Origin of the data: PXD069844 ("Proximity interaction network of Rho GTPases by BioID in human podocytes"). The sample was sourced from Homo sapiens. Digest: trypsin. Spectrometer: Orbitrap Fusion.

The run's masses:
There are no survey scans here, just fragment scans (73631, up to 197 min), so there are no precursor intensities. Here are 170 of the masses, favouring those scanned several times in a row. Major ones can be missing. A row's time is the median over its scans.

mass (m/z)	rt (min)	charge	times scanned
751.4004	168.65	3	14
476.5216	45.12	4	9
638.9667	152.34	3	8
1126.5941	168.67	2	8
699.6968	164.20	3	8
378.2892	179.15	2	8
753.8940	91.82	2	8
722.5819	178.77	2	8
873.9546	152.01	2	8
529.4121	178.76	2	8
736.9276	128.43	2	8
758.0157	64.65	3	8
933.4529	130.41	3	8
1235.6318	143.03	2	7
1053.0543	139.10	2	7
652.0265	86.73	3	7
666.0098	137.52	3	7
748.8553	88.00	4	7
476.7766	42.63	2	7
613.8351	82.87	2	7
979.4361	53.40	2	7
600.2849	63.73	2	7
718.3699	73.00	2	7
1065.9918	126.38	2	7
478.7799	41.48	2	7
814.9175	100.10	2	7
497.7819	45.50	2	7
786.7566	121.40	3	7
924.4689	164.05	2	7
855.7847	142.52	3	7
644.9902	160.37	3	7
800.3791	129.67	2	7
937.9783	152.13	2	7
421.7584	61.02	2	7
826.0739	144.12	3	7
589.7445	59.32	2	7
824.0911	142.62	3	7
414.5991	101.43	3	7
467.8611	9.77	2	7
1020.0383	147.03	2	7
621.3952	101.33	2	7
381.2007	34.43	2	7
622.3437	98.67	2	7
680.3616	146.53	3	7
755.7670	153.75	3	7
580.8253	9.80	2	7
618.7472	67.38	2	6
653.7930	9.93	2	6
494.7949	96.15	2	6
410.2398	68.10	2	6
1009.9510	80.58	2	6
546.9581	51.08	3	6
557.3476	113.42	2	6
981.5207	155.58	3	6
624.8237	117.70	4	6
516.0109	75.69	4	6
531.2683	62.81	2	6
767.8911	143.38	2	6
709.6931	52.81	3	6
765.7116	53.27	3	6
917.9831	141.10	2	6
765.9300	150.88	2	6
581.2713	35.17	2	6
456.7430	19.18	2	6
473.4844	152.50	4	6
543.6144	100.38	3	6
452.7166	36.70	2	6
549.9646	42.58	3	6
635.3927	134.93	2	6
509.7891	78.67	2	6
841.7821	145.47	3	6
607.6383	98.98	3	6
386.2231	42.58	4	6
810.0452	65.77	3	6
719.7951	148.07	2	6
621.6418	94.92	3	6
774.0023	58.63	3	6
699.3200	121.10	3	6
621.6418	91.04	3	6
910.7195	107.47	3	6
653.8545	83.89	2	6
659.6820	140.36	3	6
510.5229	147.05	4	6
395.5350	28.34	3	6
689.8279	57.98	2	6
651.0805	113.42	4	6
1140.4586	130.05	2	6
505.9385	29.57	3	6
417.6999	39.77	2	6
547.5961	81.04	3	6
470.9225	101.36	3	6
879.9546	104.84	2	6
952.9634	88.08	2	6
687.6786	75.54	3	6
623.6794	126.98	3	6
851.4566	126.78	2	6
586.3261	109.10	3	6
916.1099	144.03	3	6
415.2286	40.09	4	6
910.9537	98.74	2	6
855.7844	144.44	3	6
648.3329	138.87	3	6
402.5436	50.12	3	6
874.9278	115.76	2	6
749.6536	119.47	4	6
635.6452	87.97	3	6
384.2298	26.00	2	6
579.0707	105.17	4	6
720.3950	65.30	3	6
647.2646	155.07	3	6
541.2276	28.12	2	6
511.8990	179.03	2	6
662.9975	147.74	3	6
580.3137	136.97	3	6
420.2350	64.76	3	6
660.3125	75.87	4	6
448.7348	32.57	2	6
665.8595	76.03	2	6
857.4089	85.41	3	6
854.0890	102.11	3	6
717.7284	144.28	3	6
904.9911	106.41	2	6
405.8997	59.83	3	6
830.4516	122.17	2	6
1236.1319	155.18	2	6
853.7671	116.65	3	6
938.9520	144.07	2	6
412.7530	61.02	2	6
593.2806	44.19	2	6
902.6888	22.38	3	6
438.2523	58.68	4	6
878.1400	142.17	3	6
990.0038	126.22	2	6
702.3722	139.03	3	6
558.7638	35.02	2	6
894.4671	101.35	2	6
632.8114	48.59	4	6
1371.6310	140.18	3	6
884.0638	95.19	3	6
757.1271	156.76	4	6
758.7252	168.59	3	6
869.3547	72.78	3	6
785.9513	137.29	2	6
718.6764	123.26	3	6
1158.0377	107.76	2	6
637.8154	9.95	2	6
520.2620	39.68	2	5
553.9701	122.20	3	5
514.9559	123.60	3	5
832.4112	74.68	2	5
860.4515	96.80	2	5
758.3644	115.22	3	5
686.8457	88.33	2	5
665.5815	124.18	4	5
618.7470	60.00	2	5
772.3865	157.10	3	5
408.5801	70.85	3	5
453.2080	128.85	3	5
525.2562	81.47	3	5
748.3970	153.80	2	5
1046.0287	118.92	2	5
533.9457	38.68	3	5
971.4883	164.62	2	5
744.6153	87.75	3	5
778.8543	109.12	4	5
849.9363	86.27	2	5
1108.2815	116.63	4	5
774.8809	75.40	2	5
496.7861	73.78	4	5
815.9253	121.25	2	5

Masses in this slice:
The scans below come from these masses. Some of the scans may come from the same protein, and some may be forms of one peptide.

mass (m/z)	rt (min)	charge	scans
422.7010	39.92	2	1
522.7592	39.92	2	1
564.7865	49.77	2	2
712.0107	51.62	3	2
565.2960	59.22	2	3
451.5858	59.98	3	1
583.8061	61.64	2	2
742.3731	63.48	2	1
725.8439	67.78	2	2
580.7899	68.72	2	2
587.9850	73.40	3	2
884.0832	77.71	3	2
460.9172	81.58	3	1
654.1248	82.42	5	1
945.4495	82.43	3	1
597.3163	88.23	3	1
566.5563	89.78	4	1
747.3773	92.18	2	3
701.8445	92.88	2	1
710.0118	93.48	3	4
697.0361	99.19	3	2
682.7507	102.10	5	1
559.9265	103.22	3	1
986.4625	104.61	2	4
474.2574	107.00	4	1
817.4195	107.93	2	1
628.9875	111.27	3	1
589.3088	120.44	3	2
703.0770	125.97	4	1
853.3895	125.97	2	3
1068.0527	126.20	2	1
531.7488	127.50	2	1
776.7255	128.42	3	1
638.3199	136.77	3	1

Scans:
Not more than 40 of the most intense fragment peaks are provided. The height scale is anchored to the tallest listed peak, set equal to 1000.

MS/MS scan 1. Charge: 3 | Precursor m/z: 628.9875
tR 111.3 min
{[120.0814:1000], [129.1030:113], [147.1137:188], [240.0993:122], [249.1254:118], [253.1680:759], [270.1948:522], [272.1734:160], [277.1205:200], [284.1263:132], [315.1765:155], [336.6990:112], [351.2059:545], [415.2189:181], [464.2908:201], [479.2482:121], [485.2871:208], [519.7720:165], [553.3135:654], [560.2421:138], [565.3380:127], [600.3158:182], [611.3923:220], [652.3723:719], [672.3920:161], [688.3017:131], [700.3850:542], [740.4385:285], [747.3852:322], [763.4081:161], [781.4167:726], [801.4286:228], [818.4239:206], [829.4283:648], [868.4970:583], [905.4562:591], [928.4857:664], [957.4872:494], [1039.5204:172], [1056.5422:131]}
Proposed peptide: IRPGEFEQFESTIGFK
Match confidence: 99%
Protein: Band 4.1-like protein 3 (EPB41L3, Q9Y2J2)
Explained peaks: {"immonium F": 120.0814, "y1-H2O": 129.1030, "y1": 147.1137, "int(EF-CO)": 249.1254, "b2-NH3": 253.1680, "b2": 270.1948, "int(EF)": 277.1205, "int(PGE)": 284.1263, "y3": 351.2059, "b7^2": 415.2189, "y4": 464.2908, "b8^2": 479.2482, "y9-H2O^2": 519.7720, "b5": 553.3135, "int(PGEFE)": 560.2421, "y5": 565.3380, "y6": 652.3723, "a6": 672.3920, "int(PGEFEQ)": 688.3017, "b6": 700.3850, "y7-H2O": 763.4081, "y7": 781.4167, "a7": 801.4286, "b7": 829.4283, "y8": 928.4857, "b8": 957.4872, "y9-NH3": 1039.5204, "y9": 1056.5422}
Probable second peptide in the scan: VRELLEQISAFDNVPR/3 at m/z 629.34, with y2 272.1734, y4 485.2871, y5 600.3158, b5 611.3923, b6 740.4385, y6 747.3852, y7 818.4239, b7 868.4970, y8 905.4562

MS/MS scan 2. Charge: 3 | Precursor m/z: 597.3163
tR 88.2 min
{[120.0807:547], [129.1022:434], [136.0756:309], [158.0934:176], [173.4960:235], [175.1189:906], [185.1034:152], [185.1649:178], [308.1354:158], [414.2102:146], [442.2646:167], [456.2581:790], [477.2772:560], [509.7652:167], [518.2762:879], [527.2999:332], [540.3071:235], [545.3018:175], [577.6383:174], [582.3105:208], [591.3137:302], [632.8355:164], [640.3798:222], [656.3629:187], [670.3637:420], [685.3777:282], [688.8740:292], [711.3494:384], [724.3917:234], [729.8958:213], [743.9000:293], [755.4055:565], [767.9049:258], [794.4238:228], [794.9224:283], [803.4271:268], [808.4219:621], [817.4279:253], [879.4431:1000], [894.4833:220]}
Proposed peptide: (fo)-RASALIDRPAPYFER
Match confidence: 80%
Protein: Band 4.1-like protein 3 (EPB41L3, Q9Y2J2), if the peptide is right
Explained peaks: {"immonium F": 120.0807, "immonium Y": 136.0756, "y1-NH3": 158.0934, "y1": 175.1189, "b1": 185.1034, "b4": 414.2102, "b8^2": 456.2581, "y8-NH3^2": 509.7652, "y8^2": 518.2762, "b5": 527.2999, "b10^2": 540.3071, "parent-H2O^3": 591.3137, "b6": 640.3798, "b12^2": 670.3637, "y11^2": 688.8740, "y5": 711.3494, "y12^2": 724.3917, "b13^2": 743.9000, "b7": 755.4055, "y13^2": 767.9049, "y14-H2O^2": 794.4238, "y14-NH3^2": 794.9224, "y14^2": 803.4271, "b14^2": 808.4219, "y7": 879.4431, "b8-NH3": 894.4833}

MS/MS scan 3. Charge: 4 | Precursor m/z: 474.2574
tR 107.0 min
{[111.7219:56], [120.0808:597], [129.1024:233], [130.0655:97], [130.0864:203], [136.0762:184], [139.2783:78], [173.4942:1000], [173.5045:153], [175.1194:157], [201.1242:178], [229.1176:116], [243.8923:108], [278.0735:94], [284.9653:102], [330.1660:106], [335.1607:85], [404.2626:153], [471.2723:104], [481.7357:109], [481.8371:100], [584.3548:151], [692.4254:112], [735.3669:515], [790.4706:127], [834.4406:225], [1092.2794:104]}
Proposed peptide: KVGWIFTDLVSEDTRK
Match confidence: 90%
Protein: Nuclear protein localization protein 4 homolog (NPLOC4, Q8TAT6)
Explained peaks: {"immonium F": 120.0808, "y1-H2O": 129.1024, "y1-NH3": 130.0864, "int(TDL)": 330.1660, "y3": 404.2626, "b4": 471.2723, "b5": 584.3548, "y6": 735.3669, "y7": 834.4406}

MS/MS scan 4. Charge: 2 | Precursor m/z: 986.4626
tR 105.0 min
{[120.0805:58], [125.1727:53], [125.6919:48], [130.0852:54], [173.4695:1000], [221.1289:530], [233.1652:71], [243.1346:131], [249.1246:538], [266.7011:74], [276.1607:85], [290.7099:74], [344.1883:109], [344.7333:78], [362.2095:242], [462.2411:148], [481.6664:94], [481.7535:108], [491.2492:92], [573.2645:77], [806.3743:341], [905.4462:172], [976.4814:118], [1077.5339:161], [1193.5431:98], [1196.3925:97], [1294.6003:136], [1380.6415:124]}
Proposed peptide: TFLETSTDTAVTNEWEK
Match confidence: 99%
Protein: Band 4.1-like protein 3 (EPB41L3, Q9Y2J2)
Explained peaks: {"immonium F": 120.0805, "y1-NH3": 130.0852, "a2": 221.1289, "int(LE)": 243.1346, "b2": 249.1246, "y2": 276.1607, "b3": 362.2095, "y3": 462.2411, "b4": 491.2492, "y4-H2O": 573.2645, "y6": 806.3743, "y7": 905.4462, "y8": 976.4814, "y9": 1077.5339, "y12": 1380.6415}

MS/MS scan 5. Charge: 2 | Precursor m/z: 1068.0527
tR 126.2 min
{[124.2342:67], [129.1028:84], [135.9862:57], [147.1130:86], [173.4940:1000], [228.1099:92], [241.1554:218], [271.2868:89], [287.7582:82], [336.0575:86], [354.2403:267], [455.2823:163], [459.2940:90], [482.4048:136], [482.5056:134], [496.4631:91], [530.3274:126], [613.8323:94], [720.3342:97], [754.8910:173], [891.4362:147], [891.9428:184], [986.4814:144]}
Proposed peptide: (fo)-IVITGDADIDHDQALAQAIK
Match confidence: 40%
Protein: Band 4.1-like protein 3 (EPB41L3, Q9Y2J2), if the peptide is right
Explained peaks: {"y1-H2O": 129.1028, "y1": 147.1130, "b2": 241.1554, "b3": 354.2403, "b4": 455.2823, "y4": 459.2940, "y5": 530.3274, "y14^2": 754.8910, "y17^2": 891.4362, "y17^2 isotope": 891.9428, "b19-NH3^2": 986.4814}

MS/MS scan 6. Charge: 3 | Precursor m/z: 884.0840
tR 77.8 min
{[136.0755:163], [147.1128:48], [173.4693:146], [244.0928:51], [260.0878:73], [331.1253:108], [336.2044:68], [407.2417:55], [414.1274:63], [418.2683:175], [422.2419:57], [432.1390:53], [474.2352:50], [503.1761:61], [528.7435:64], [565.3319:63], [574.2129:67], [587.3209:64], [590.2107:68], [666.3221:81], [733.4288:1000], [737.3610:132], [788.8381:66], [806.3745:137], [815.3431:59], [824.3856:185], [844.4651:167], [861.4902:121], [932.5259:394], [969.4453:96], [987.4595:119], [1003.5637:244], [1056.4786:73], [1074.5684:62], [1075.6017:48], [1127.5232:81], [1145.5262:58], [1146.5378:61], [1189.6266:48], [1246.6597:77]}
Proposed peptide: VVHASGDASYSAGDSGDAAAQPAFTGIK
Match confidence: 99%
Protein: Band 4.1-like protein 3 (EPB41L3, Q9Y2J2)
Explained peaks: {"immonium Y": 136.0755, "y1": 147.1128, "int(GDA)": 244.0928, "int(SGD)": 260.0878, "int(ASGD)": 331.1253, "b3": 336.2044, "b4": 407.2417, "y4": 418.2683, "y8-H2O^2": 422.2419, "int(PAFTG)": 474.2352, "b11-H2O^2": 528.7435, "y5": 565.3319, "int(PAFTGI)": 587.3209, "b7": 666.3221, "y7": 733.4288, "b8": 737.3610, "b17^2": 788.8381, "b9-H2O": 806.3745, "b18-H2O^2": 815.3431, "b9": 824.3856, "y8-NH3": 844.4651, "y8": 861.4902, "y9": 932.5259, "b10-H2O": 969.4453, "b10": 987.4595, "y10": 1003.5637, "b11-H2O": 1056.4786, "b12-H2O": 1127.5232, "b12": 1145.5262, "b12 isotope": 1146.5378, "y12": 1189.6266, "y13": 1246.6597}

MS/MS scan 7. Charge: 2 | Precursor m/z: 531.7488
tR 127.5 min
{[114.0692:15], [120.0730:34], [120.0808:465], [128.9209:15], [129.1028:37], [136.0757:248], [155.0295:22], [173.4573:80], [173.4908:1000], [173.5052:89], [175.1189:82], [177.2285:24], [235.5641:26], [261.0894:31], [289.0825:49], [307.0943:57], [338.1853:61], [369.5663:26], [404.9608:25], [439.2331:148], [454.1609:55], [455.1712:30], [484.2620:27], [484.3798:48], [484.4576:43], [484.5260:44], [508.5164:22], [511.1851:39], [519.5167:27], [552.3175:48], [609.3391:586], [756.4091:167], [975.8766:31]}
Proposed peptide: (fo)-DYFGLTYR
Match confidence: 85%
Protein: Band 4.1-like protein 3 (EPB41L3, Q9Y2J2)
Explained peaks: {"immonium F": 120.0808, "immonium Y": 136.0757, "y1": 175.1189, "b2-H2O": 289.0825, "b2": 307.0943, "y2": 338.1853, "y3": 439.2331, "b3": 454.1609, "b4": 511.1851, "y4": 552.3175, "y5": 609.3391, "y6": 756.4091}

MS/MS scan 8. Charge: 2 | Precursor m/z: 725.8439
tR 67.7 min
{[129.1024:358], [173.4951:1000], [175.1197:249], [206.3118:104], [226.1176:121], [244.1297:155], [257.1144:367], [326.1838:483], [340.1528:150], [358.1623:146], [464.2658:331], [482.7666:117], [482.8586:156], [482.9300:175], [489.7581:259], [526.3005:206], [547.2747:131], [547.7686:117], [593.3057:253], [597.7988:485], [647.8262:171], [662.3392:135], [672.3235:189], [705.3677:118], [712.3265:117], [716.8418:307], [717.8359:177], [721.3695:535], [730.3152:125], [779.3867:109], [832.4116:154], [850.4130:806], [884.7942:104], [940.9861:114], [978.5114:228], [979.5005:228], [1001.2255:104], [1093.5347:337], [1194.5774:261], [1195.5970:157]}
Proposed peptide: (fo)-EVTDKEQEFAAR
Match confidence: 85%
Protein: Band 4.1-like protein 3 (EPB41L3, Q9Y2J2)
Explained peaks: {"y1": 175.1197, "int(DK)": 244.1297, "b2": 257.1144, "b3-H2O": 340.1528, "b3": 358.1623, "y4": 464.2658, "y8^2": 489.7581, "y9^2": 547.2747, "y5": 593.3057, "y10^2": 597.7988, "b6-H2O": 712.3265, "parent-H2O^2": 716.8418, "y6": 721.3695, "b6": 730.3152, "y7-H2O": 832.4116, "y7": 850.4130, "y8": 978.5114, "y9": 1093.5347, "y10": 1194.5774}

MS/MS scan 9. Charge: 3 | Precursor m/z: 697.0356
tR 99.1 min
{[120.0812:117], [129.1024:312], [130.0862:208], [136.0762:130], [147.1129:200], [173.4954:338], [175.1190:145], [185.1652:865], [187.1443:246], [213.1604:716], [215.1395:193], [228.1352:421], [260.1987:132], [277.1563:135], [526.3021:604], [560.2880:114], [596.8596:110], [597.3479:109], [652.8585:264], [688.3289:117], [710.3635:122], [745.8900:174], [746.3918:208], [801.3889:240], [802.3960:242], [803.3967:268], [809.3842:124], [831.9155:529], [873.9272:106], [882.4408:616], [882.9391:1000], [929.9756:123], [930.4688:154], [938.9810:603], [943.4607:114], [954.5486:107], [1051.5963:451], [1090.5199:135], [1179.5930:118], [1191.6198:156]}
Proposed peptide: IVITGDADID(-h2o)HDQALAQAIK
Match confidence: 40%
Runners-up: IVITGDADIDHD(-h2o)QALAQAIK (confidence 40%)
Localization is not certain.
Protein: Band 4.1-like protein 3 (EPB41L3, Q9Y2J2)
Explained peaks under the best match: {"y1-H2O": 129.1024, "y1-NH3": 130.0862, "y1": 147.1129, "a2": 185.1652, "int(IT-CO)": 187.1443, "b2": 213.1604, "int(IT)": 215.1395, "y2": 260.1987, "y12^2": 652.8585, "b13^2": 688.3289, "y13^2": 710.3635, "y14^2": 745.8900, "y14^2 isotope": 746.3918, "y15^2": 803.3967, "y16^2": 831.9155, "y17-NH3^2": 873.9272, "y17^2": 882.4408, "y17^2 isotope": 882.9391, "y18-H2O^2": 929.9756, "y18-NH3^2": 930.4688, "y18^2": 938.9810, "y11": 1191.6198}

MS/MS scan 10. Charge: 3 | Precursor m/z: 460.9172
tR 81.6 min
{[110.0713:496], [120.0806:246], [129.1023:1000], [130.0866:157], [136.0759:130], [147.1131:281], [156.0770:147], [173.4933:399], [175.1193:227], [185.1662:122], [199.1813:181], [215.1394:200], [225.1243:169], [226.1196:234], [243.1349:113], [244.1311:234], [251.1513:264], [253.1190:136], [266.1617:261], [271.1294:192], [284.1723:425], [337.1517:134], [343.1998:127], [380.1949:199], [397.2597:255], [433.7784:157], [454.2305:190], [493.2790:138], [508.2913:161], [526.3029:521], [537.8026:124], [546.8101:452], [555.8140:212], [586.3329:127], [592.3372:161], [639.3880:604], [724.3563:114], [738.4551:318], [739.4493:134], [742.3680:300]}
Proposed peptide: (fo)-ELEDKVIELHK
Match confidence: 80%
Protein: Band 4.1-like protein 3 (EPB41L3, Q9Y2J2), if the peptide is right
Explained peaks: {"immonium H": 110.0713, "y1-H2O": 129.1023, "y1-NH3": 130.0866, "y1": 147.1131, "a2": 243.1349, "int(DK)": 244.1311, "int(LH)": 251.1513, "b2-H2O": 253.1190, "y2-H2O": 266.1617, "b2": 271.1294, "y2": 284.1723, "int(DKV)": 343.1998, "int(ELH)": 380.1949, "y3": 397.2597, "y7^2": 433.7784, "int(IELH)": 493.2790, "y4-H2O": 508.2913, "y4": 526.3029, "y9-H2O^2": 546.8101, "y9^2": 555.8140, "y5": 639.3880, "b6-H2O": 724.3563, "y6": 738.4551, "b6": 742.3680}

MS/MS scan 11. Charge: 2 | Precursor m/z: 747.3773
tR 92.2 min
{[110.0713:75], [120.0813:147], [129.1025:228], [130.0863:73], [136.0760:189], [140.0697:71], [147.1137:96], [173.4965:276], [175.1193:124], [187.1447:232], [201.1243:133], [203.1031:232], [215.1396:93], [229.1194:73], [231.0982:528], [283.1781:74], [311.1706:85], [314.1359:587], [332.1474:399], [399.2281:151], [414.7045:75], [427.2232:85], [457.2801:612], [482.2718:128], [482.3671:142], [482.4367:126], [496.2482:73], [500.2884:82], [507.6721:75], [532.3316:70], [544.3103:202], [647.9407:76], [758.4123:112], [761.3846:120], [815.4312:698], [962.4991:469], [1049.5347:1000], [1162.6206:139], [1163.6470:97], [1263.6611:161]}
Proposed peptide: TETISFGS(fo)VSPGGVK
Match confidence: 85%
Protein: Band 4.1-like protein 3 (EPB41L3, Q9Y2J2)
Explained peaks: {"immonium F": 120.0813, "y1-H2O": 129.1025, "y1-NH3": 130.0863, "y1": 147.1137, "int(TI-CO)": 187.1447, "int(IS)": 201.1243, "a2": 203.1031, "int(TI)": 215.1396, "b2": 231.0982, "int(PGGV)": 311.1706, "b3-H2O": 314.1359, "b3": 332.1474, "b4-H2O": 427.2232, "y5": 457.2801, "y6": 544.3103, "y8": 758.4123, "y9": 815.4312, "y10": 962.4991, "y11": 1049.5347, "y12": 1162.6206, "y13": 1263.6611}

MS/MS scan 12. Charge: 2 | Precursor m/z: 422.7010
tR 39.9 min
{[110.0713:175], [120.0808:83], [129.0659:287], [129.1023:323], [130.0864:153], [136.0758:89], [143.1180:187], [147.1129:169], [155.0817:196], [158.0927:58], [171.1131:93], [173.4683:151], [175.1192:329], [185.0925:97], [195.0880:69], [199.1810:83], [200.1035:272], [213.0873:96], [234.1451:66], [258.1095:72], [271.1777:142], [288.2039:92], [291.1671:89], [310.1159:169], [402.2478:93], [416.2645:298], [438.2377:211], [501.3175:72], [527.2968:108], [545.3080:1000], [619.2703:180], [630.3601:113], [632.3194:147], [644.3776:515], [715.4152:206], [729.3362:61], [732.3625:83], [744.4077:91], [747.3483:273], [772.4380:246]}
Proposed peptide: PDGHFGSK
Match confidence: 99%
Protein: Nuclear protein localization protein 4 homolog (NPLOC4, Q8TAT6)
Explained peaks: {"immonium H": 110.0713, "immonium F": 120.0808, "y1-H2O": 129.1023, "y1-NH3": 130.0864, "y1": 147.1129, "a2": 185.0925, "b2": 213.0873, "y2": 234.1451, "y3": 291.1671, "int(DGH)": 310.1159, "y4": 438.2377, "y6": 632.3194, "y7-H2O": 729.3362, "y7": 747.3483}

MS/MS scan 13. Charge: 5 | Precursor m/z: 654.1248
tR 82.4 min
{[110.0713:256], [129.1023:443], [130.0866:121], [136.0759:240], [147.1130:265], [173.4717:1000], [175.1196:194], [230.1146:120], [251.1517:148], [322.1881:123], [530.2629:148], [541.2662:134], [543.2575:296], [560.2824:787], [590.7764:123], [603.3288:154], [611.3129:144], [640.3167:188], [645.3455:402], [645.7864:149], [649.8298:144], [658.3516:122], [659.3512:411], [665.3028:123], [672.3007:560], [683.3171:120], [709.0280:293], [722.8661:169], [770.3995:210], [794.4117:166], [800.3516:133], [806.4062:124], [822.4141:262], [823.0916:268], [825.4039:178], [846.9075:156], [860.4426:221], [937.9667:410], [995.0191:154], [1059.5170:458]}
Proposed peptide: ERQEEQSAAIHISETLEQKPHFES(fo)STVK
Match confidence: 15%
Runners-up: ERQEEQSAAIHISETLEQKPHFESS(fo)TVK (confidence 15%); ERQEEQSAAIHISETLEQKPHFESST(fo)VK (confidence 5%)
Localization is not certain.
Protein: Band 4.1-like protein 3 (EPB41L3, Q9Y2J2), if the peptide is right
Explained peaks under the best match: {"immonium H": 110.0713, "y1-H2O": 129.1023, "y1-NH3": 130.0866, "y1": 147.1130, "int(SAA)": 230.1146, "int(IH)": 251.1517, "int(AIH)": 322.1881, "y9^2": 530.2629, "b4": 543.2575, "b11^2": 640.3167, "y11-NH3^2": 649.8298, "y11^2": 658.3516, "b5": 672.3007, "y18^3": 709.0280, "y12^2": 722.8661, "y20^3": 770.3995, "b6": 800.3516, "y22^3": 823.0916, "y7": 825.4039, "b15-NH3^2": 846.9075, "y16^2": 937.9667, "y9": 1059.5170}

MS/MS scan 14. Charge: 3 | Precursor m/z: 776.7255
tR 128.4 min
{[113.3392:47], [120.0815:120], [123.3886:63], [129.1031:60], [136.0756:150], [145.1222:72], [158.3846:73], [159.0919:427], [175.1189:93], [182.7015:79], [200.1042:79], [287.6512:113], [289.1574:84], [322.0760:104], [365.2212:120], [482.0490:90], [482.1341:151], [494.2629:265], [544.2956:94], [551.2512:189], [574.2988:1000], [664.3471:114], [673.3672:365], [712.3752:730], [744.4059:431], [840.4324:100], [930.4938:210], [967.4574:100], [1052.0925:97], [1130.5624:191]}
Proposed peptide: AQSFDVASVPPVAEWAVPQSSR
Match confidence: 90%
Protein: Intersectin-1 (ITSN1, Q15811)
Explained peaks: {"immonium F": 120.0815, "immonium W": 159.0919, "y1": 175.1189, "b2": 200.1042, "y5^2": 287.6512, "int(PPVA)": 365.2212, "int(PPVAE)": 494.2629, "y5": 574.2988, "y6": 673.3672, "y13^2": 712.3752, "y7": 744.4059, "y8": 930.4938, "y10": 1130.5624}

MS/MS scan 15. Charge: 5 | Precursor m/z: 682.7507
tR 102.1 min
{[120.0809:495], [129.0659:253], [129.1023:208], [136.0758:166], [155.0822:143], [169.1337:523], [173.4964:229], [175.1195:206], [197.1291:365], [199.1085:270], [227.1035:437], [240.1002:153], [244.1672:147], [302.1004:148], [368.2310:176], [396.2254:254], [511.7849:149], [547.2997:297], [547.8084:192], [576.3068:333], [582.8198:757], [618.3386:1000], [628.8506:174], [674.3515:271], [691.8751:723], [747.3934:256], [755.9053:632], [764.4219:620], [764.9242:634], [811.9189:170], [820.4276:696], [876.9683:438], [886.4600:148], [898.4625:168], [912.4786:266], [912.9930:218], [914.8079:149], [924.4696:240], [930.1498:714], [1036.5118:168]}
Proposed peptide: AGAPVPEPPKEEQQQALEQFAAAAAHS(fo)TPVRR
Match confidence: 25%
Runners-up: AGAPVPEPPKEEQQQALEQFAAAAAHST(fo)PVRR (confidence 10%)
Localization is not certain.
Protein: Band 4.1-like protein 3 (EPB41L3, Q9Y2J2), if the peptide is right
Explained peaks under the best match: {"immonium F": 120.0809, "b2": 129.0659, "int(PV-CO)": 169.1337, "y1": 175.1195, "int(PV)": 197.1291, "int(TP)": 199.1085, "int(PE)": 227.1035, "a5": 368.2310, "b5": 396.2254, "y9^2": 511.7849, "y10^2": 547.2997, "y11^2": 582.8198, "y12^2": 618.3386, "y13^2": 691.8751, "y14-NH3^2": 747.3934, "y14^2": 755.9053, "y15-NH3^2": 811.9189, "y15^2": 820.4276, "y16^2": 876.9683, "y17^2": 912.4786, "y25^3": 930.1498}

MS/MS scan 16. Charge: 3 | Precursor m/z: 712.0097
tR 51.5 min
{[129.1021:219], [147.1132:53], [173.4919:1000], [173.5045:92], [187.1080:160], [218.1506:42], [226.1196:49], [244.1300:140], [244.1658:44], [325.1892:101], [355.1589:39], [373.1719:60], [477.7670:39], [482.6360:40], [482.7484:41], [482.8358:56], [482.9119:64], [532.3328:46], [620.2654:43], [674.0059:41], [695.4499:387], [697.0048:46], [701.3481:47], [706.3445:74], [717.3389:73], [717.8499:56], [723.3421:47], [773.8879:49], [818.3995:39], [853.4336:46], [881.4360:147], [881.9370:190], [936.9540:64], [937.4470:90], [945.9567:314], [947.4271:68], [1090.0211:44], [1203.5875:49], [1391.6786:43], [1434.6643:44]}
Proposed peptide: GK(cm)EGSALTEGAKEEGGEEVAK
Match confidence: 75%
Protein: Band 4.1-like protein 3 (EPB41L3, Q9Y2J2), if the peptide is right
Explained peaks: {"y1-H2O": 129.1021, "y1": 147.1132, "y2": 218.1506, "b2-H2O": 226.1196, "b2": 244.1300, "b3-H2O": 355.1589, "b3": 373.1719, "b7": 701.3481, "parent-NH3^3": 706.3445, "y14^2": 717.3389, "b14^2": 723.3421, "y15^2": 773.8879, "y8": 818.3995, "y18^2": 881.4360, "y18^2 isotope": 881.9370, "y19-H2O^2": 936.9540, "y19-NH3^2": 937.4470, "y19^2": 945.9567, "y9": 947.4271, "y12": 1203.5875}

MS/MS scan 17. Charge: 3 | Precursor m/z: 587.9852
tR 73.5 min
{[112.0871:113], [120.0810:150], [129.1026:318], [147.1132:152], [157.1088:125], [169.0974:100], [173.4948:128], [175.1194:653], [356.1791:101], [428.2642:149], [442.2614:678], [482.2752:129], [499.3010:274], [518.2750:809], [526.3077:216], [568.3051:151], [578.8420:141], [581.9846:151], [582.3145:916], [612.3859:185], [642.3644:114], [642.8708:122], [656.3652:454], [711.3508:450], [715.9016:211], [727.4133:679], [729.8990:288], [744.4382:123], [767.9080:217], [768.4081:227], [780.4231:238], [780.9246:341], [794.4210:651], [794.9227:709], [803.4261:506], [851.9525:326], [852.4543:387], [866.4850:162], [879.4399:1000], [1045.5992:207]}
Proposed peptide: RASALIDRPAPYFER
Match confidence: 99%
Protein: Band 4.1-like protein 3 (EPB41L3, Q9Y2J2)
Explained peaks: {"immonium R-NH3": 112.0871, "immonium F": 120.0810, "y1-H2O": 157.1088, "int(PA)": 169.0974, "y1": 175.1194, "y5^2": 356.1791, "b8^2": 442.2614, "b5-NH3": 482.2752, "b5": 499.3010, "y8^2": 518.2750, "b10^2": 526.3077, "parent-H2O^3": 581.9846, "parent-NH3^3": 582.3145, "b6": 612.3859, "b12^2": 656.3652, "y5": 711.3508, "b7": 727.4133, "b13^2": 729.8990, "y13^2": 767.9080, "y13^2 isotope": 768.4081, "b14^2": 794.4210, "b14^2 isotope": 794.9227, "y14^2": 803.4261, "b8-NH3": 866.4850, "y7": 879.4399}

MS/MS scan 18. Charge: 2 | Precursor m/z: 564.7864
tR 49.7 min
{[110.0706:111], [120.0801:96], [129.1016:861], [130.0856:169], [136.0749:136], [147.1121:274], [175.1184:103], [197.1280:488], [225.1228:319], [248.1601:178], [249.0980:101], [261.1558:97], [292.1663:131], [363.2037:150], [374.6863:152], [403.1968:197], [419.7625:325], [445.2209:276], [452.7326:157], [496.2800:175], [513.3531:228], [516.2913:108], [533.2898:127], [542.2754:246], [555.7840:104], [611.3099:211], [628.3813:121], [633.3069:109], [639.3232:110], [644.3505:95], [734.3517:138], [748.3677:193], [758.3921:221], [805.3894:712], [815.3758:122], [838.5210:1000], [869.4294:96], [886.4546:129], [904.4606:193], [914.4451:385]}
Proposed peptide: none found

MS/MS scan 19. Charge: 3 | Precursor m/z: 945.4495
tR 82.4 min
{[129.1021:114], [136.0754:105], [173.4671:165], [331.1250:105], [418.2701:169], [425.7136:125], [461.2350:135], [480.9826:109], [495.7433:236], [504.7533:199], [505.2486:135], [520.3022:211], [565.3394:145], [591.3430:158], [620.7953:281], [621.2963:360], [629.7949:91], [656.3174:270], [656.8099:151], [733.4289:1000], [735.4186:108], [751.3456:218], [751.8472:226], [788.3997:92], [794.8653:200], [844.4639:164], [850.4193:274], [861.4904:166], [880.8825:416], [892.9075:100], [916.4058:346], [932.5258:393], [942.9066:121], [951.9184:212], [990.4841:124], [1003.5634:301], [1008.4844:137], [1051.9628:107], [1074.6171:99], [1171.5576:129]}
Relative to scan 6, this peptide measures about 184.10 Da heavier. Shared peaks include that scan's y4, y5, y7, y8, y9 and y10. Shifted by that mass: that scan's b3 to 520.3022 (b4 here), b4 to 591.3430 (b5 here), b7 to 850.4193 (b8 here), b9 to 1008.4844 (b10 here), b10 to 1171.5576 (b11 here).
Proposed peptide: (fo)-RVVHASGDASYSAGDSGDAAAQPAFTGIK
Match confidence: 85%
Protein: Band 4.1-like protein 3 (EPB41L3, Q9Y2J2)
Explained peaks: {"y1-H2O": 129.1021, "immonium Y": 136.0754, "int(ASGD)": 331.1250, "y4": 418.2701, "b8^2": 425.7136, "b9^2": 461.2350, "b10-H2O^2": 495.7433, "b10^2": 504.7533, "b4": 520.3022, "y5": 565.3394, "b5": 591.3430, "b12-H2O^2": 620.7953, "b12-NH3^2": 621.2963, "b12^2": 629.7949, "b13-H2O^2": 656.3174, "b13-NH3^2": 656.8099, "y7": 733.4289, "b15^2": 751.3456, "b15^2 isotope": 751.8472, "b16^2": 794.8653, "y8-NH3": 844.4639, "b8": 850.4193, "y8": 861.4904, "b18^2": 880.8825, "b19^2": 916.4058, "y9": 932.5258, "b20-H2O^2": 942.9066, "b20^2": 951.9184, "b10-H2O": 990.4841, "y10": 1003.5634, "b10": 1008.4844, "y11": 1074.6171, "b11": 1171.5576}

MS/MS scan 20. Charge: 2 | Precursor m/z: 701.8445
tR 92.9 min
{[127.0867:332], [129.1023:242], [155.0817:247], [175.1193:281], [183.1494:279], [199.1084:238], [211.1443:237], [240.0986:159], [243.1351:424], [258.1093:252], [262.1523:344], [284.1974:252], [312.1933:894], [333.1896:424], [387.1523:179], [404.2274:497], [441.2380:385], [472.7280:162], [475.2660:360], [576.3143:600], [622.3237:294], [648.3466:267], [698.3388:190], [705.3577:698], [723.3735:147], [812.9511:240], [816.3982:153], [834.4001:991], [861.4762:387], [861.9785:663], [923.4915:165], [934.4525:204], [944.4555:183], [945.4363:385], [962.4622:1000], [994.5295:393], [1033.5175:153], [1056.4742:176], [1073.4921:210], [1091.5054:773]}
Proposed peptide: (fo)-AVLEQEETAAASR
Match confidence: 90%
Protein: Band 4.1-like protein 3 (EPB41L3, Q9Y2J2)
Explained peaks: {"y1": 175.1193, "b2": 199.1084, "int(EQ-H2O)": 240.0986, "int(LE)": 243.1351, "int(EQ)": 258.1093, "y2": 262.1523, "a3": 284.1974, "b3": 312.1933, "y3": 333.1896, "int(EQE)": 387.1523, "y4": 404.2274, "b4": 441.2380, "y9-H2O^2": 472.7280, "y5": 475.2660, "y6": 576.3143, "b6": 698.3388, "y7": 705.3577, "y8-H2O": 816.3982, "y8": 834.4001, "y9-H2O": 944.4555, "y9-NH3": 945.4363, "y9": 962.4622, "y10-H2O": 1073.4921, "y10": 1091.5054}

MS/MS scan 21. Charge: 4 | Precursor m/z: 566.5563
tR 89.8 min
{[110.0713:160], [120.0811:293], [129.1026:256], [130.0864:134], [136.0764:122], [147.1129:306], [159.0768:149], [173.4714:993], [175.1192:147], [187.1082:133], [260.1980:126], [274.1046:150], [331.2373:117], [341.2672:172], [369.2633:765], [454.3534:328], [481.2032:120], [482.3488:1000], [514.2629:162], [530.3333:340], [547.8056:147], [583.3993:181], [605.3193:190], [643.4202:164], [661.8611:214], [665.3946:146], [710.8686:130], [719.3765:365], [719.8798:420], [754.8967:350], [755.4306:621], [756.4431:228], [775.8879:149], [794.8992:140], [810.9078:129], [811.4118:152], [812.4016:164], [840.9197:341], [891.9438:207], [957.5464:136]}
Proposed peptide: RIVITGDADIDHDQALAQAIK
Match confidence: 99%
Protein: Band 4.1-like protein 3 (EPB41L3, Q9Y2J2)
Explained peaks: {"immonium H": 110.0713, "y1-H2O": 129.1026, "y1-NH3": 130.0864, "y1": 147.1129, "int(TG)": 159.0768, "y2": 260.1980, "int(TGD)": 274.1046, "y3": 331.2373, "a3": 341.2672, "b3": 369.2633, "a4": 454.3534, "b4": 482.3488, "y5": 530.3333, "y10^2": 547.8056, "b5": 583.3993, "y11^2": 605.3193, "y6": 643.4202, "y12^2": 661.8611, "y13-NH3^2": 710.8686, "y13^2": 719.3765, "y13^2 isotope": 719.8798, "y14^2": 754.8967, "b15^2": 810.9078, "b15^2 isotope": 811.4118, "y15^2": 812.4016, "y16^2": 840.9197, "y9": 957.5464}

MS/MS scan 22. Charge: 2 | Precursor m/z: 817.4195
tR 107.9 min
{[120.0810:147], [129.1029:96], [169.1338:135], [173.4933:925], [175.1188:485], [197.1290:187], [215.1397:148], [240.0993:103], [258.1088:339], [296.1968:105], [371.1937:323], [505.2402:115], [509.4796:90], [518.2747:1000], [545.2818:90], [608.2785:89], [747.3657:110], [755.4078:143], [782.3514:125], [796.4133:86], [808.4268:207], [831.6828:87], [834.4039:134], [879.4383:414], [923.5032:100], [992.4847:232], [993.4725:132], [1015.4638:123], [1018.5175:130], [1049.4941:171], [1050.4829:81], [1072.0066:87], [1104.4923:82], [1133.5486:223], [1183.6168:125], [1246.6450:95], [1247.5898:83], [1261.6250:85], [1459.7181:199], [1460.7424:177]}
Proposed peptide: (fo)-ASALIDRPAPYFER
Match confidence: 40%
Runners-up: AS(fo)ALIDRPAPYFER (confidence 35%)
Localization is not certain.
Protein: Band 4.1-like protein 3 (EPB41L3, Q9Y2J2), if the peptide is right
Explained peaks under the best match: {"immonium F": 120.0810, "y1": 175.1188, "b3-H2O": 240.0993, "b3": 258.1088, "b4": 371.1937, "y8^2": 518.2747, "b7": 755.4078, "parent-H2O^2": 808.4268, "y7": 879.4383, "b9": 923.5032, "y8-NH3": 1018.5175, "y9-NH3": 1133.5486, "b11": 1183.6168, "b13": 1459.7181}

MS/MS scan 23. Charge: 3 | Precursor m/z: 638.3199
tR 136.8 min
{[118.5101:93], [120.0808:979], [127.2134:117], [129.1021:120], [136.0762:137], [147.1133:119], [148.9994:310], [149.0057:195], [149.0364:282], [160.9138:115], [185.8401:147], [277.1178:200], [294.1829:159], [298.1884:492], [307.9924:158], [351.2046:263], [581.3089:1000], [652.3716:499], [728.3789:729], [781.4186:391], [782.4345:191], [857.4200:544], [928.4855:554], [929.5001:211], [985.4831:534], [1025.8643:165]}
Against scan 1, the neutral mass is about 28.00 Da heavier. The peaks in common include that scan's y1, y3, y6, y7 and y8. Shifted by that mass: that scan's b2 to 298.1884, b5 to 581.3089, b6 to 728.3789, b7 to 857.4200, b8 to 985.4831.
Proposed peptide: (fo)-IRPGEFEQFESTIGFK
Match confidence: 85%
Protein: Band 4.1-like protein 3 (EPB41L3, Q9Y2J2)
Explained peaks: {"immonium F": 120.0808, "y1-H2O": 129.1021, "y1": 147.1133, "y2": 294.1829, "b2": 298.1884, "y3": 351.2046, "b5": 581.3089, "y6": 652.3716, "b6": 728.3789, "y7": 781.4186, "b7": 857.4200, "y8": 928.4855, "b8": 985.4831}

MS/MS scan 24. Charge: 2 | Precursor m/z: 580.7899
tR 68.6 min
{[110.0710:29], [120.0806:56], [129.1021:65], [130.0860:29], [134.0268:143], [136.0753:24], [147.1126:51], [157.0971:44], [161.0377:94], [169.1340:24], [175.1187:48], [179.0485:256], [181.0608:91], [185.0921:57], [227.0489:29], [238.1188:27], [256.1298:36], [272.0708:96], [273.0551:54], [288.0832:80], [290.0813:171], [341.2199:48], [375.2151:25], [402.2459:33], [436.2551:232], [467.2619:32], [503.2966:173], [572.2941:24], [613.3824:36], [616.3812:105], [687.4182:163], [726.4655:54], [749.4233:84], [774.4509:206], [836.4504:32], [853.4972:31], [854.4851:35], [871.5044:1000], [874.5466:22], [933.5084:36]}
Proposed peptide: C(cm)QPSAITLNR
Match confidence: 99%
Protein: Nuclear protein localization protein 4 homolog (NPLOC4, Q8TAT6)
Explained peaks: {"a1": 134.0268, "int(PS-CO)": 157.0971, "y1": 175.1187, "int(PS)": 185.0921, "int(PSA-H2O)": 238.1188, "int(PSA)": 256.1298, "b2-H2O": 272.0708, "b2-NH3": 273.0551, "b2": 290.0813, "y3": 402.2459, "y8^2": 436.2551, "y4": 503.2966, "y5": 616.3812, "y6": 687.4182, "y7": 774.4509, "y8-H2O": 853.4972, "y8-NH3": 854.4851, "y8": 871.5044}

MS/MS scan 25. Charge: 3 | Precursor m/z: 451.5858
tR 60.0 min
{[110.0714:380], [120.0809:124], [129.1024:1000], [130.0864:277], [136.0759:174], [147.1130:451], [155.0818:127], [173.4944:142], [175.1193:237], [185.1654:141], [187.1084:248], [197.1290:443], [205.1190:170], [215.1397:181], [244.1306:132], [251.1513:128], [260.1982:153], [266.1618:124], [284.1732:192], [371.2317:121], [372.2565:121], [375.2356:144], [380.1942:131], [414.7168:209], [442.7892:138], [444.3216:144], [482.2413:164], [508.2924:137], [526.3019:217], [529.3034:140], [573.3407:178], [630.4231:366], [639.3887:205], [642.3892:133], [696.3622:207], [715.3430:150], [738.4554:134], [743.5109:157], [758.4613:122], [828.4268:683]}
Proposed peptide: ELEDKVIELHK
Match confidence: 99%
Protein: Band 4.1-like protein 3 (EPB41L3, Q9Y2J2)
Explained peaks: {"immonium H": 110.0714, "y1-H2O": 129.1024, "y1-NH3": 130.0864, "y1": 147.1130, "a2": 215.1397, "y2-H2O": 266.1618, "y2": 284.1732, "int(ELH)": 380.1942, "y4-H2O": 508.2924, "y4": 526.3019, "y5": 639.3887, "b6-H2O": 696.3622, "y6": 738.4554}

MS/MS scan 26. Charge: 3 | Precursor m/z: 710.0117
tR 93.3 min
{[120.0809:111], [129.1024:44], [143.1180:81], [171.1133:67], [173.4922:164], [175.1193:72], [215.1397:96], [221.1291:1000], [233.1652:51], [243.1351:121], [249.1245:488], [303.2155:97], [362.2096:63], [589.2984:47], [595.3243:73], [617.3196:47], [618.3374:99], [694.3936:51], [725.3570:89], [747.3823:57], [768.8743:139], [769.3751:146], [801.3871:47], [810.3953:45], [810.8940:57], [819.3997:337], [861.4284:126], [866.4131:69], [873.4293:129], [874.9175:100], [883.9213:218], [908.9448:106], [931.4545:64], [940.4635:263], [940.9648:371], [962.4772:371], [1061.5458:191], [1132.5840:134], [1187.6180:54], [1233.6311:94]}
Against scan 4, the neutral mass is about 156.10 Da heavier. Shared peaks include scan 4's b2 and b3. Shifted by that mass: scan 4's y3 to 618.3374 (y4 here), y6 to 962.4772 (y7 here), y7 to 1061.5458 (y8 here), y8 to 1132.5840 (y9 here), y9 to 1233.6311 (y10 here).
Proposed peptide: TFLETSTDTAVTNEWEKR
Match confidence: 99%
Protein: Band 4.1-like protein 3 (EPB41L3, Q9Y2J2)
Explained peaks: {"immonium F": 120.0809, "int(AV-CO)": 143.1180, "int(AV)": 171.1133, "y1": 175.1193, "int(LE-CO)": 215.1397, "a2": 221.1291, "int(LE)": 243.1351, "b2": 249.1245, "y2": 303.2155, "b3": 362.2096, "y10^2": 617.3196, "y4": 618.3374, "y12^2": 725.3570, "y5": 747.3823, "y13^2": 768.8743, "y13^2 isotope": 769.3751, "y14-H2O^2": 810.3953, "y14-H2O^2 isotope": 810.8940, "y14^2": 819.3997, "y6": 861.4284, "y15-H2O^2": 874.9175, "y15^2": 883.9213, "y16-H2O^2": 931.4545, "y16^2": 940.4635, "y16^2 isotope": 940.9648, "y7": 962.4772, "y8": 1061.5458, "y9": 1132.5840, "y10": 1233.6311}

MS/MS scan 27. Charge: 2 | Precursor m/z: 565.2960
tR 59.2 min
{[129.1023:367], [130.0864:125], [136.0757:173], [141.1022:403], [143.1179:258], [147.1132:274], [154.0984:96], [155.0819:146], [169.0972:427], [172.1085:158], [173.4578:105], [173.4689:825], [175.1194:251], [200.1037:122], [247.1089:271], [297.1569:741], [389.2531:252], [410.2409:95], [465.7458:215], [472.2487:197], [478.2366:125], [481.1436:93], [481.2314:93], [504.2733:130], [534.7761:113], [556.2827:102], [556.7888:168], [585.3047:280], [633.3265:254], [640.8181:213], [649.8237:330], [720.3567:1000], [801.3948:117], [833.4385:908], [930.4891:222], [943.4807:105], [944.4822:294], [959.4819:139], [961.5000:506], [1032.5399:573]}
Proposed peptide: PAQLSEDITR
Match confidence: 99%
Protein: Band 4.1-like protein 3 (EPB41L3, Q9Y2J2)
Explained peaks: {"a2": 141.1022, "b2": 169.0972, "int(AQ-CO)": 172.1085, "y1": 175.1194, "int(AQ)": 200.1037, "b3": 297.1569, "y3": 389.2531, "b4": 410.2409, "y8-H2O^2": 472.2487, "y4": 504.2733, "parent-NH3^2": 556.7888, "y5": 633.3265, "y6": 720.3567, "y7": 833.4385, "y8-H2O": 943.4807, "y8-NH3": 944.4822, "y8": 961.5000, "y9": 1032.5399}

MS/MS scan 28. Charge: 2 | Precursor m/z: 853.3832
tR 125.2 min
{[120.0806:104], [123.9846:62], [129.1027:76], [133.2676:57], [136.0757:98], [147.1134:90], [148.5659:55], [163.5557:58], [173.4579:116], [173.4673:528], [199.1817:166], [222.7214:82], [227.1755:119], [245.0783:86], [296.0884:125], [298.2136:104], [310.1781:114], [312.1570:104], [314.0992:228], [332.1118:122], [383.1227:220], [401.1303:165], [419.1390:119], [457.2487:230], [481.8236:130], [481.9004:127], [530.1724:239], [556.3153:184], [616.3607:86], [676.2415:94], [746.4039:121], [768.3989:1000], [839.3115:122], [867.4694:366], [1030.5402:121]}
Proposed peptide: (fo)-ESSSEQYVPDVFYK
Match confidence: 85%
Protein: Nuclear protein localization protein 4 homolog (NPLOC4, Q8TAT6)
Explained peaks: {"immonium F": 120.0806, "y1-H2O": 129.1027, "immonium Y": 136.0757, "y1": 147.1134, "b2": 245.0783, "y2": 310.1781, "int(VPD)": 312.1570, "b3-H2O": 314.0992, "b3": 332.1118, "b4-H2O": 401.1303, "b4": 419.1390, "y3": 457.2487, "b5-H2O": 530.1724, "y4": 556.3153, "b6": 676.2415, "y6": 768.3989, "b7": 839.3115, "y7": 867.4694, "y8": 1030.5402}

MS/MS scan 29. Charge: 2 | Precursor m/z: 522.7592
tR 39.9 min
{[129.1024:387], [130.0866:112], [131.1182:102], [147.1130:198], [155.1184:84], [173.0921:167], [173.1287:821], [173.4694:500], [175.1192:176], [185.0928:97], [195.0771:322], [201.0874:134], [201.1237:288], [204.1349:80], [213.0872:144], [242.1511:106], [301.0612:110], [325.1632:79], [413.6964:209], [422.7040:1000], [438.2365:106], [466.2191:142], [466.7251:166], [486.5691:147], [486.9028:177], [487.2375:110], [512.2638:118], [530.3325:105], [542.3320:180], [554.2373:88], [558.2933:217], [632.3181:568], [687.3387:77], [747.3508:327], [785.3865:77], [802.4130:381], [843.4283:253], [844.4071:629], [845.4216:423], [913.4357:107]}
Compared with scan 12, the neutral mass is about 200.12 Da heavier. Recurring here: that scan's y1, y4, y6 and y7.
Proposed peptide: LSPDGHFGSK
Match confidence: 99%
Protein: Nuclear protein localization protein 4 homolog (NPLOC4, Q8TAT6)
Explained peaks: {"y1-H2O": 129.1024, "y1-NH3": 130.0866, "y1": 147.1130, "a2": 173.1287, "int(SP)": 185.0928, "b2": 201.1237, "int(PD)": 213.0872, "y8-H2O^2": 413.6964, "y8^2": 422.7040, "y4": 438.2365, "y9^2": 466.2191, "y9^2 isotope": 466.7251, "int(PDGHF)": 554.2373, "y6": 632.3181, "y7": 747.3508, "y8": 844.4071}

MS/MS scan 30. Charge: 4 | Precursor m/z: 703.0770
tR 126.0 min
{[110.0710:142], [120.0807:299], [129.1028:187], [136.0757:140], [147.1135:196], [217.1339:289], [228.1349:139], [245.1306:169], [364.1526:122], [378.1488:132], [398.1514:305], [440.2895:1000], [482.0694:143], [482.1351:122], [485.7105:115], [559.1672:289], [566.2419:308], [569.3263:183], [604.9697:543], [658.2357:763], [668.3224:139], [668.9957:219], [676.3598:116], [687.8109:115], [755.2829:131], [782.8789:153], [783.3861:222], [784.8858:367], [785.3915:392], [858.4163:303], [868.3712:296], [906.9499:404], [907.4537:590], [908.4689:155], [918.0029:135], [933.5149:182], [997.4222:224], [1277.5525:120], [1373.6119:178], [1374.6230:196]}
Proposed peptide: C(cm)VHC(cm)VPLEPFDEDYLNHLEPPVK
Match confidence: 99%
Protein: Nuclear protein localization protein 4 homolog (NPLOC4, Q8TAT6)
Explained peaks: {"immonium H": 110.0710, "immonium F": 120.0807, "y1-H2O": 129.1028, "immonium Y": 136.0757, "y1": 147.1135, "int(PF-CO)": 217.1339, "int(LN)": 228.1349, "int(PF)": 245.1306, "b6^2": 378.1488, "b3": 398.1514, "y4": 440.2895, "b4": 559.1672, "y5": 569.3263, "y15^3": 604.9697, "b5": 658.2357, "b6": 755.2829, "y13^2": 784.8858, "y13^2 isotope": 785.3915, "y14^2": 858.4163, "b7": 868.3712, "y15^2": 906.9499, "y15^2 isotope": 907.4537, "y8": 933.5149, "b8": 997.4222}

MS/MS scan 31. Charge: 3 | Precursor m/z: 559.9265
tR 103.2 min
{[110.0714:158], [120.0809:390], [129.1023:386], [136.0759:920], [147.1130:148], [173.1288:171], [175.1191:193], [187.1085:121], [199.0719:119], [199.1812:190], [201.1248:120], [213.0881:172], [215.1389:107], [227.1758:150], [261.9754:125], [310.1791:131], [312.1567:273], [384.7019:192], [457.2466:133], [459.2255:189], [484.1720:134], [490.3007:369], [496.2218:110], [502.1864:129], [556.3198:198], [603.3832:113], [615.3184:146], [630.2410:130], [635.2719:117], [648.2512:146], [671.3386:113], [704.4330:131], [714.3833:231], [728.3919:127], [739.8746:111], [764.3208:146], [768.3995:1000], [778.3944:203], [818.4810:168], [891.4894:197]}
Relative to scan 28, the neutral mass is about 27.99 Da lighter. Shared peaks include that scan's y1, y2, y3, y4 and y6. Shifted by that mass: scan 28's b6 to 648.2512.
Proposed peptide: ESSSEQYVPDVFYK
Match confidence: 99%
Protein: Nuclear protein localization protein 4 homolog (NPLOC4, Q8TAT6)
Explained peaks: {"immonium F": 120.0809, "y1-H2O": 129.1023, "immonium Y": 136.0759, "y1": 147.1130, "b2-H2O": 199.0719, "int(PD)": 213.0881, "y2": 310.1791, "int(VPD)": 312.1567, "y6^2": 384.7019, "y3": 457.2466, "int(PDVF)": 459.2255, "b5-H2O": 502.1864, "y4": 556.3198, "b6-H2O": 630.2410, "b6": 648.2512, "y5": 671.3386, "y6": 768.3995}

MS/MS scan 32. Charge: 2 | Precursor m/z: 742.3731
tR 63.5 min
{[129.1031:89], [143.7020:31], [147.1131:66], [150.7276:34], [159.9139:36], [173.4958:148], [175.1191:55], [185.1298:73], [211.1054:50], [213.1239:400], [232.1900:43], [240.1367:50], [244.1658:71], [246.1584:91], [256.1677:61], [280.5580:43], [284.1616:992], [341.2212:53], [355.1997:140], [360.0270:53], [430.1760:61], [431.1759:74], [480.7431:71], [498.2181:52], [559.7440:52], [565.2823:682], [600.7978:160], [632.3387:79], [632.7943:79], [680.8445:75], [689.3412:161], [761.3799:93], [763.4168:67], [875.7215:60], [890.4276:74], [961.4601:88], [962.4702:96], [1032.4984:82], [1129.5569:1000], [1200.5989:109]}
Proposed peptide: (fo)-ALAAPAAEEKEEAR
Match confidence: 80%
Protein: Large neutral amino acids transporter small subunit 1 (SLC7A5, Q01650), if the peptide is right
Explained peaks: {"y1": 175.1191, "a2": 185.1298, "b2": 213.1239, "int(AAP)": 240.1367, "y2": 246.1584, "a3": 256.1677, "b3": 284.1616, "b4": 355.1997, "int(PAAEE)": 498.2181, "y10^2": 565.2823, "y11^2": 600.7978, "y5": 632.3387, "y6": 761.3799, "y7": 890.4276, "y8": 961.4601, "y8 isotope": 962.4702, "y9": 1032.4984, "y10": 1129.5569, "y11": 1200.5989}

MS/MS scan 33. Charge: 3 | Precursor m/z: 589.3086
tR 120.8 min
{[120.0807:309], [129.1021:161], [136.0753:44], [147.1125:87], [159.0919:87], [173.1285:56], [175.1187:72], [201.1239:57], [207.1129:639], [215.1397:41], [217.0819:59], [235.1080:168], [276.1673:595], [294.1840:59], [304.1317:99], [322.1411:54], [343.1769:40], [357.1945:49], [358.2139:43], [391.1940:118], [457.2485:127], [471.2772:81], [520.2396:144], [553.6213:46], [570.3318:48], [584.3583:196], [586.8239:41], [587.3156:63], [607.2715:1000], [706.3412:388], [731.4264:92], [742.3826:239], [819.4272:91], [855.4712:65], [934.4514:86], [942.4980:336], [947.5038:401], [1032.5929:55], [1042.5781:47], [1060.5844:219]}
Compared with scan 3, the neutral mass is about 128.10 Da lighter. Recurring here: scan 3's b4 and b5. Shifted by that mass: scan 3's y3 to 276.1673 (y2 here), y6 to 607.2715 (y5 here), y7 to 706.3412 (y6 here).
Proposed peptide: KVGWIFTDLVSEDTR
Match confidence: 99%
Protein: Nuclear protein localization protein 4 homolog (NPLOC4, Q8TAT6)
Explained peaks: {"immonium F": 120.0807, "immonium W": 159.0919, "y1": 175.1187, "int(TD)": 217.0819, "y2": 276.1673, "int(VGW)": 343.1769, "int(GWI)": 357.1945, "y3": 391.1940, "b4": 471.2772, "y4": 520.2396, "b5": 584.3583, "y5": 607.2715, "y6": 706.3412, "b6": 731.4264, "y7": 819.4272, "y8": 934.4514, "b8": 947.5038, "a9": 1032.5929, "b9-H2O": 1042.5781, "b9": 1060.5844}

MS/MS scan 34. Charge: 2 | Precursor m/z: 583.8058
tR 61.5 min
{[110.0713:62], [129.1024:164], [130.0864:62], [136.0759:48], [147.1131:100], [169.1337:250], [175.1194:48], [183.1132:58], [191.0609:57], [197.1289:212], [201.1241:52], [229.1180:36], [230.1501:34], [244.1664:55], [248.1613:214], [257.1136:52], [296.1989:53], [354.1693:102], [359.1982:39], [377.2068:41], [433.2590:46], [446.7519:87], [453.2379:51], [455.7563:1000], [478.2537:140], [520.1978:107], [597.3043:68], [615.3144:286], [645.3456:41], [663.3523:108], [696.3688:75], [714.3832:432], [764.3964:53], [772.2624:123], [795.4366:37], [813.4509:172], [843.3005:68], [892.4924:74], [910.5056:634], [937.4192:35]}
Proposed peptide: (fo)-EVPVVHTETK
Match confidence: 90%
Protein: Band 4.1-like protein 3 (EPB41L3, Q9Y2J2)
Explained peaks: {"immonium H": 110.0713, "y1-H2O": 129.1024, "y1-NH3": 130.0864, "y1": 147.1131, "int(VP-CO)": 169.1337, "int(VP)": 197.1289, "a2": 229.1180, "y2-H2O": 230.1501, "y2": 248.1613, "b2": 257.1136, "int(VPV)": 296.1989, "b3": 354.1693, "y3-H2O": 359.1982, "y3": 377.2068, "int(PVVH)": 433.2590, "y8-H2O^2": 446.7519, "b4": 453.2379, "y8^2": 455.7563, "y4": 478.2537, "y5-H2O": 597.3043, "y5": 615.3144, "int(PVVHTE)": 663.3523, "y6-H2O": 696.3688, "y6": 714.3832, "y7-H2O": 795.4366, "y7": 813.4509, "y8-H2O": 892.4924, "y8": 910.5056}

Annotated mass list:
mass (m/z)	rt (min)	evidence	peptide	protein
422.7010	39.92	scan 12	PDGHFGSK	NPLOC4
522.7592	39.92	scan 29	LSPDGHFGSK	NPLOC4
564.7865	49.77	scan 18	not assigned	-
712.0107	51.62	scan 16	GK(cm)EGSALTEGAKEEGGEEVAK (uncertain)	EPB41L3, if the peptide is right
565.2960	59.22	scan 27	PAQLSEDITR	EPB41L3
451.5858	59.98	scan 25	ELEDKVIELHK	EPB41L3
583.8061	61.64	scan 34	(fo)-EVPVVHTETK	EPB41L3
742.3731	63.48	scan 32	(fo)-ALAAPAAEEKEEAR (uncertain)	SLC7A5, if the peptide is right
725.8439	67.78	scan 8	(fo)-EVTDKEQEFAAR	EPB41L3
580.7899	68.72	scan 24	C(cm)QPSAITLNR	NPLOC4
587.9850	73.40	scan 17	RASALIDRPAPYFER	EPB41L3
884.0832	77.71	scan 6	VVHASGDASYSAGDSGDAAAQPAFTGIK	EPB41L3
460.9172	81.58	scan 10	(fo)-ELEDKVIELHK (uncertain)	EPB41L3, if the peptide is right
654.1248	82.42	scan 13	ERQEEQSAAIHISETLEQKPHFES(fo)STVK (only a guess)	EPB41L3, if the peptide is right
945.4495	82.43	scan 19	(fo)-RVVHASGDASYSAGDSGDAAAQPAFTGIK	EPB41L3
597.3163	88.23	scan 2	(fo)-RASALIDRPAPYFER (uncertain)	EPB41L3, if the peptide is right
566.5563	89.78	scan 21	RIVITGDADIDHDQALAQAIK	EPB41L3
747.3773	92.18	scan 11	TETISFGS(fo)VSPGGVK	EPB41L3
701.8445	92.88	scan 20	(fo)-AVLEQEETAAASR	EPB41L3
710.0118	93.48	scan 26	TFLETSTDTAVTNEWEKR	EPB41L3
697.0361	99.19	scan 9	IVITGDADID(-h2o)HDQALAQAIK (site uncertain)	EPB41L3
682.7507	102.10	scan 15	AGAPVPEPPKEEQQQALEQFAAAAAHS(fo)TPVRR (only a guess)	EPB41L3, if the peptide is right
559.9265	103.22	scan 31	ESSSEQYVPDVFYK	NPLOC4
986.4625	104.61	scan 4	TFLETSTDTAVTNEWEK	EPB41L3
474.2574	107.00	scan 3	KVGWIFTDLVSEDTRK	NPLOC4
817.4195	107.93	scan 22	(fo)-ASALIDRPAPYFER (only a guess)	EPB41L3, if the peptide is right
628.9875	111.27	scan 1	IRPGEFEQFESTIGFK	EPB41L3
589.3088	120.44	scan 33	KVGWIFTDLVSEDTR	NPLOC4
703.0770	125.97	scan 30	C(cm)VHC(cm)VPLEPFDEDYLNHLEPPVK	NPLOC4
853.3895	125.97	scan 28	(fo)-ESSSEQYVPDVFYK	NPLOC4
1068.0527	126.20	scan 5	(fo)-IVITGDADIDHDQALAQAIK (only a guess)	EPB41L3, if the peptide is right
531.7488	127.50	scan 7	(fo)-DYFGLTYR	EPB41L3
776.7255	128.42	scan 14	AQSFDVASVPPVAEWAVPQSSR	ITSN1
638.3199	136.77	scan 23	(fo)-IRPGEFEQFESTIGFK	EPB41L3

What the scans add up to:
- Scans 1, 4, 6, 7, 8, 9, 11, 17, 19, 20, 21, 23, 25, 26, 27 and 34: 15 peptides of Band 4.1-like protein 3 (EPB41L3, Q9Y2J2). These scans cover residues 61-72, 149-156, 193-202, 262-272, 351-366, 418-432, 741-758, 862-890, 912-924, 953-967, 974-983 and 1038-1058 of its 1087 residues. Scans 2, 5, 10, 13, 15, 16 and 22 may belong here too.
- Scans 3, 12, 24, 28, 29, 30, 31 and 33: 7 peptides of Nuclear protein localization protein 4 homolog (NPLOC4, Q8TAT6). These scans cover residues 138-160, 208-217, 307-322, 357-366 and 414-427 of its 608 residues.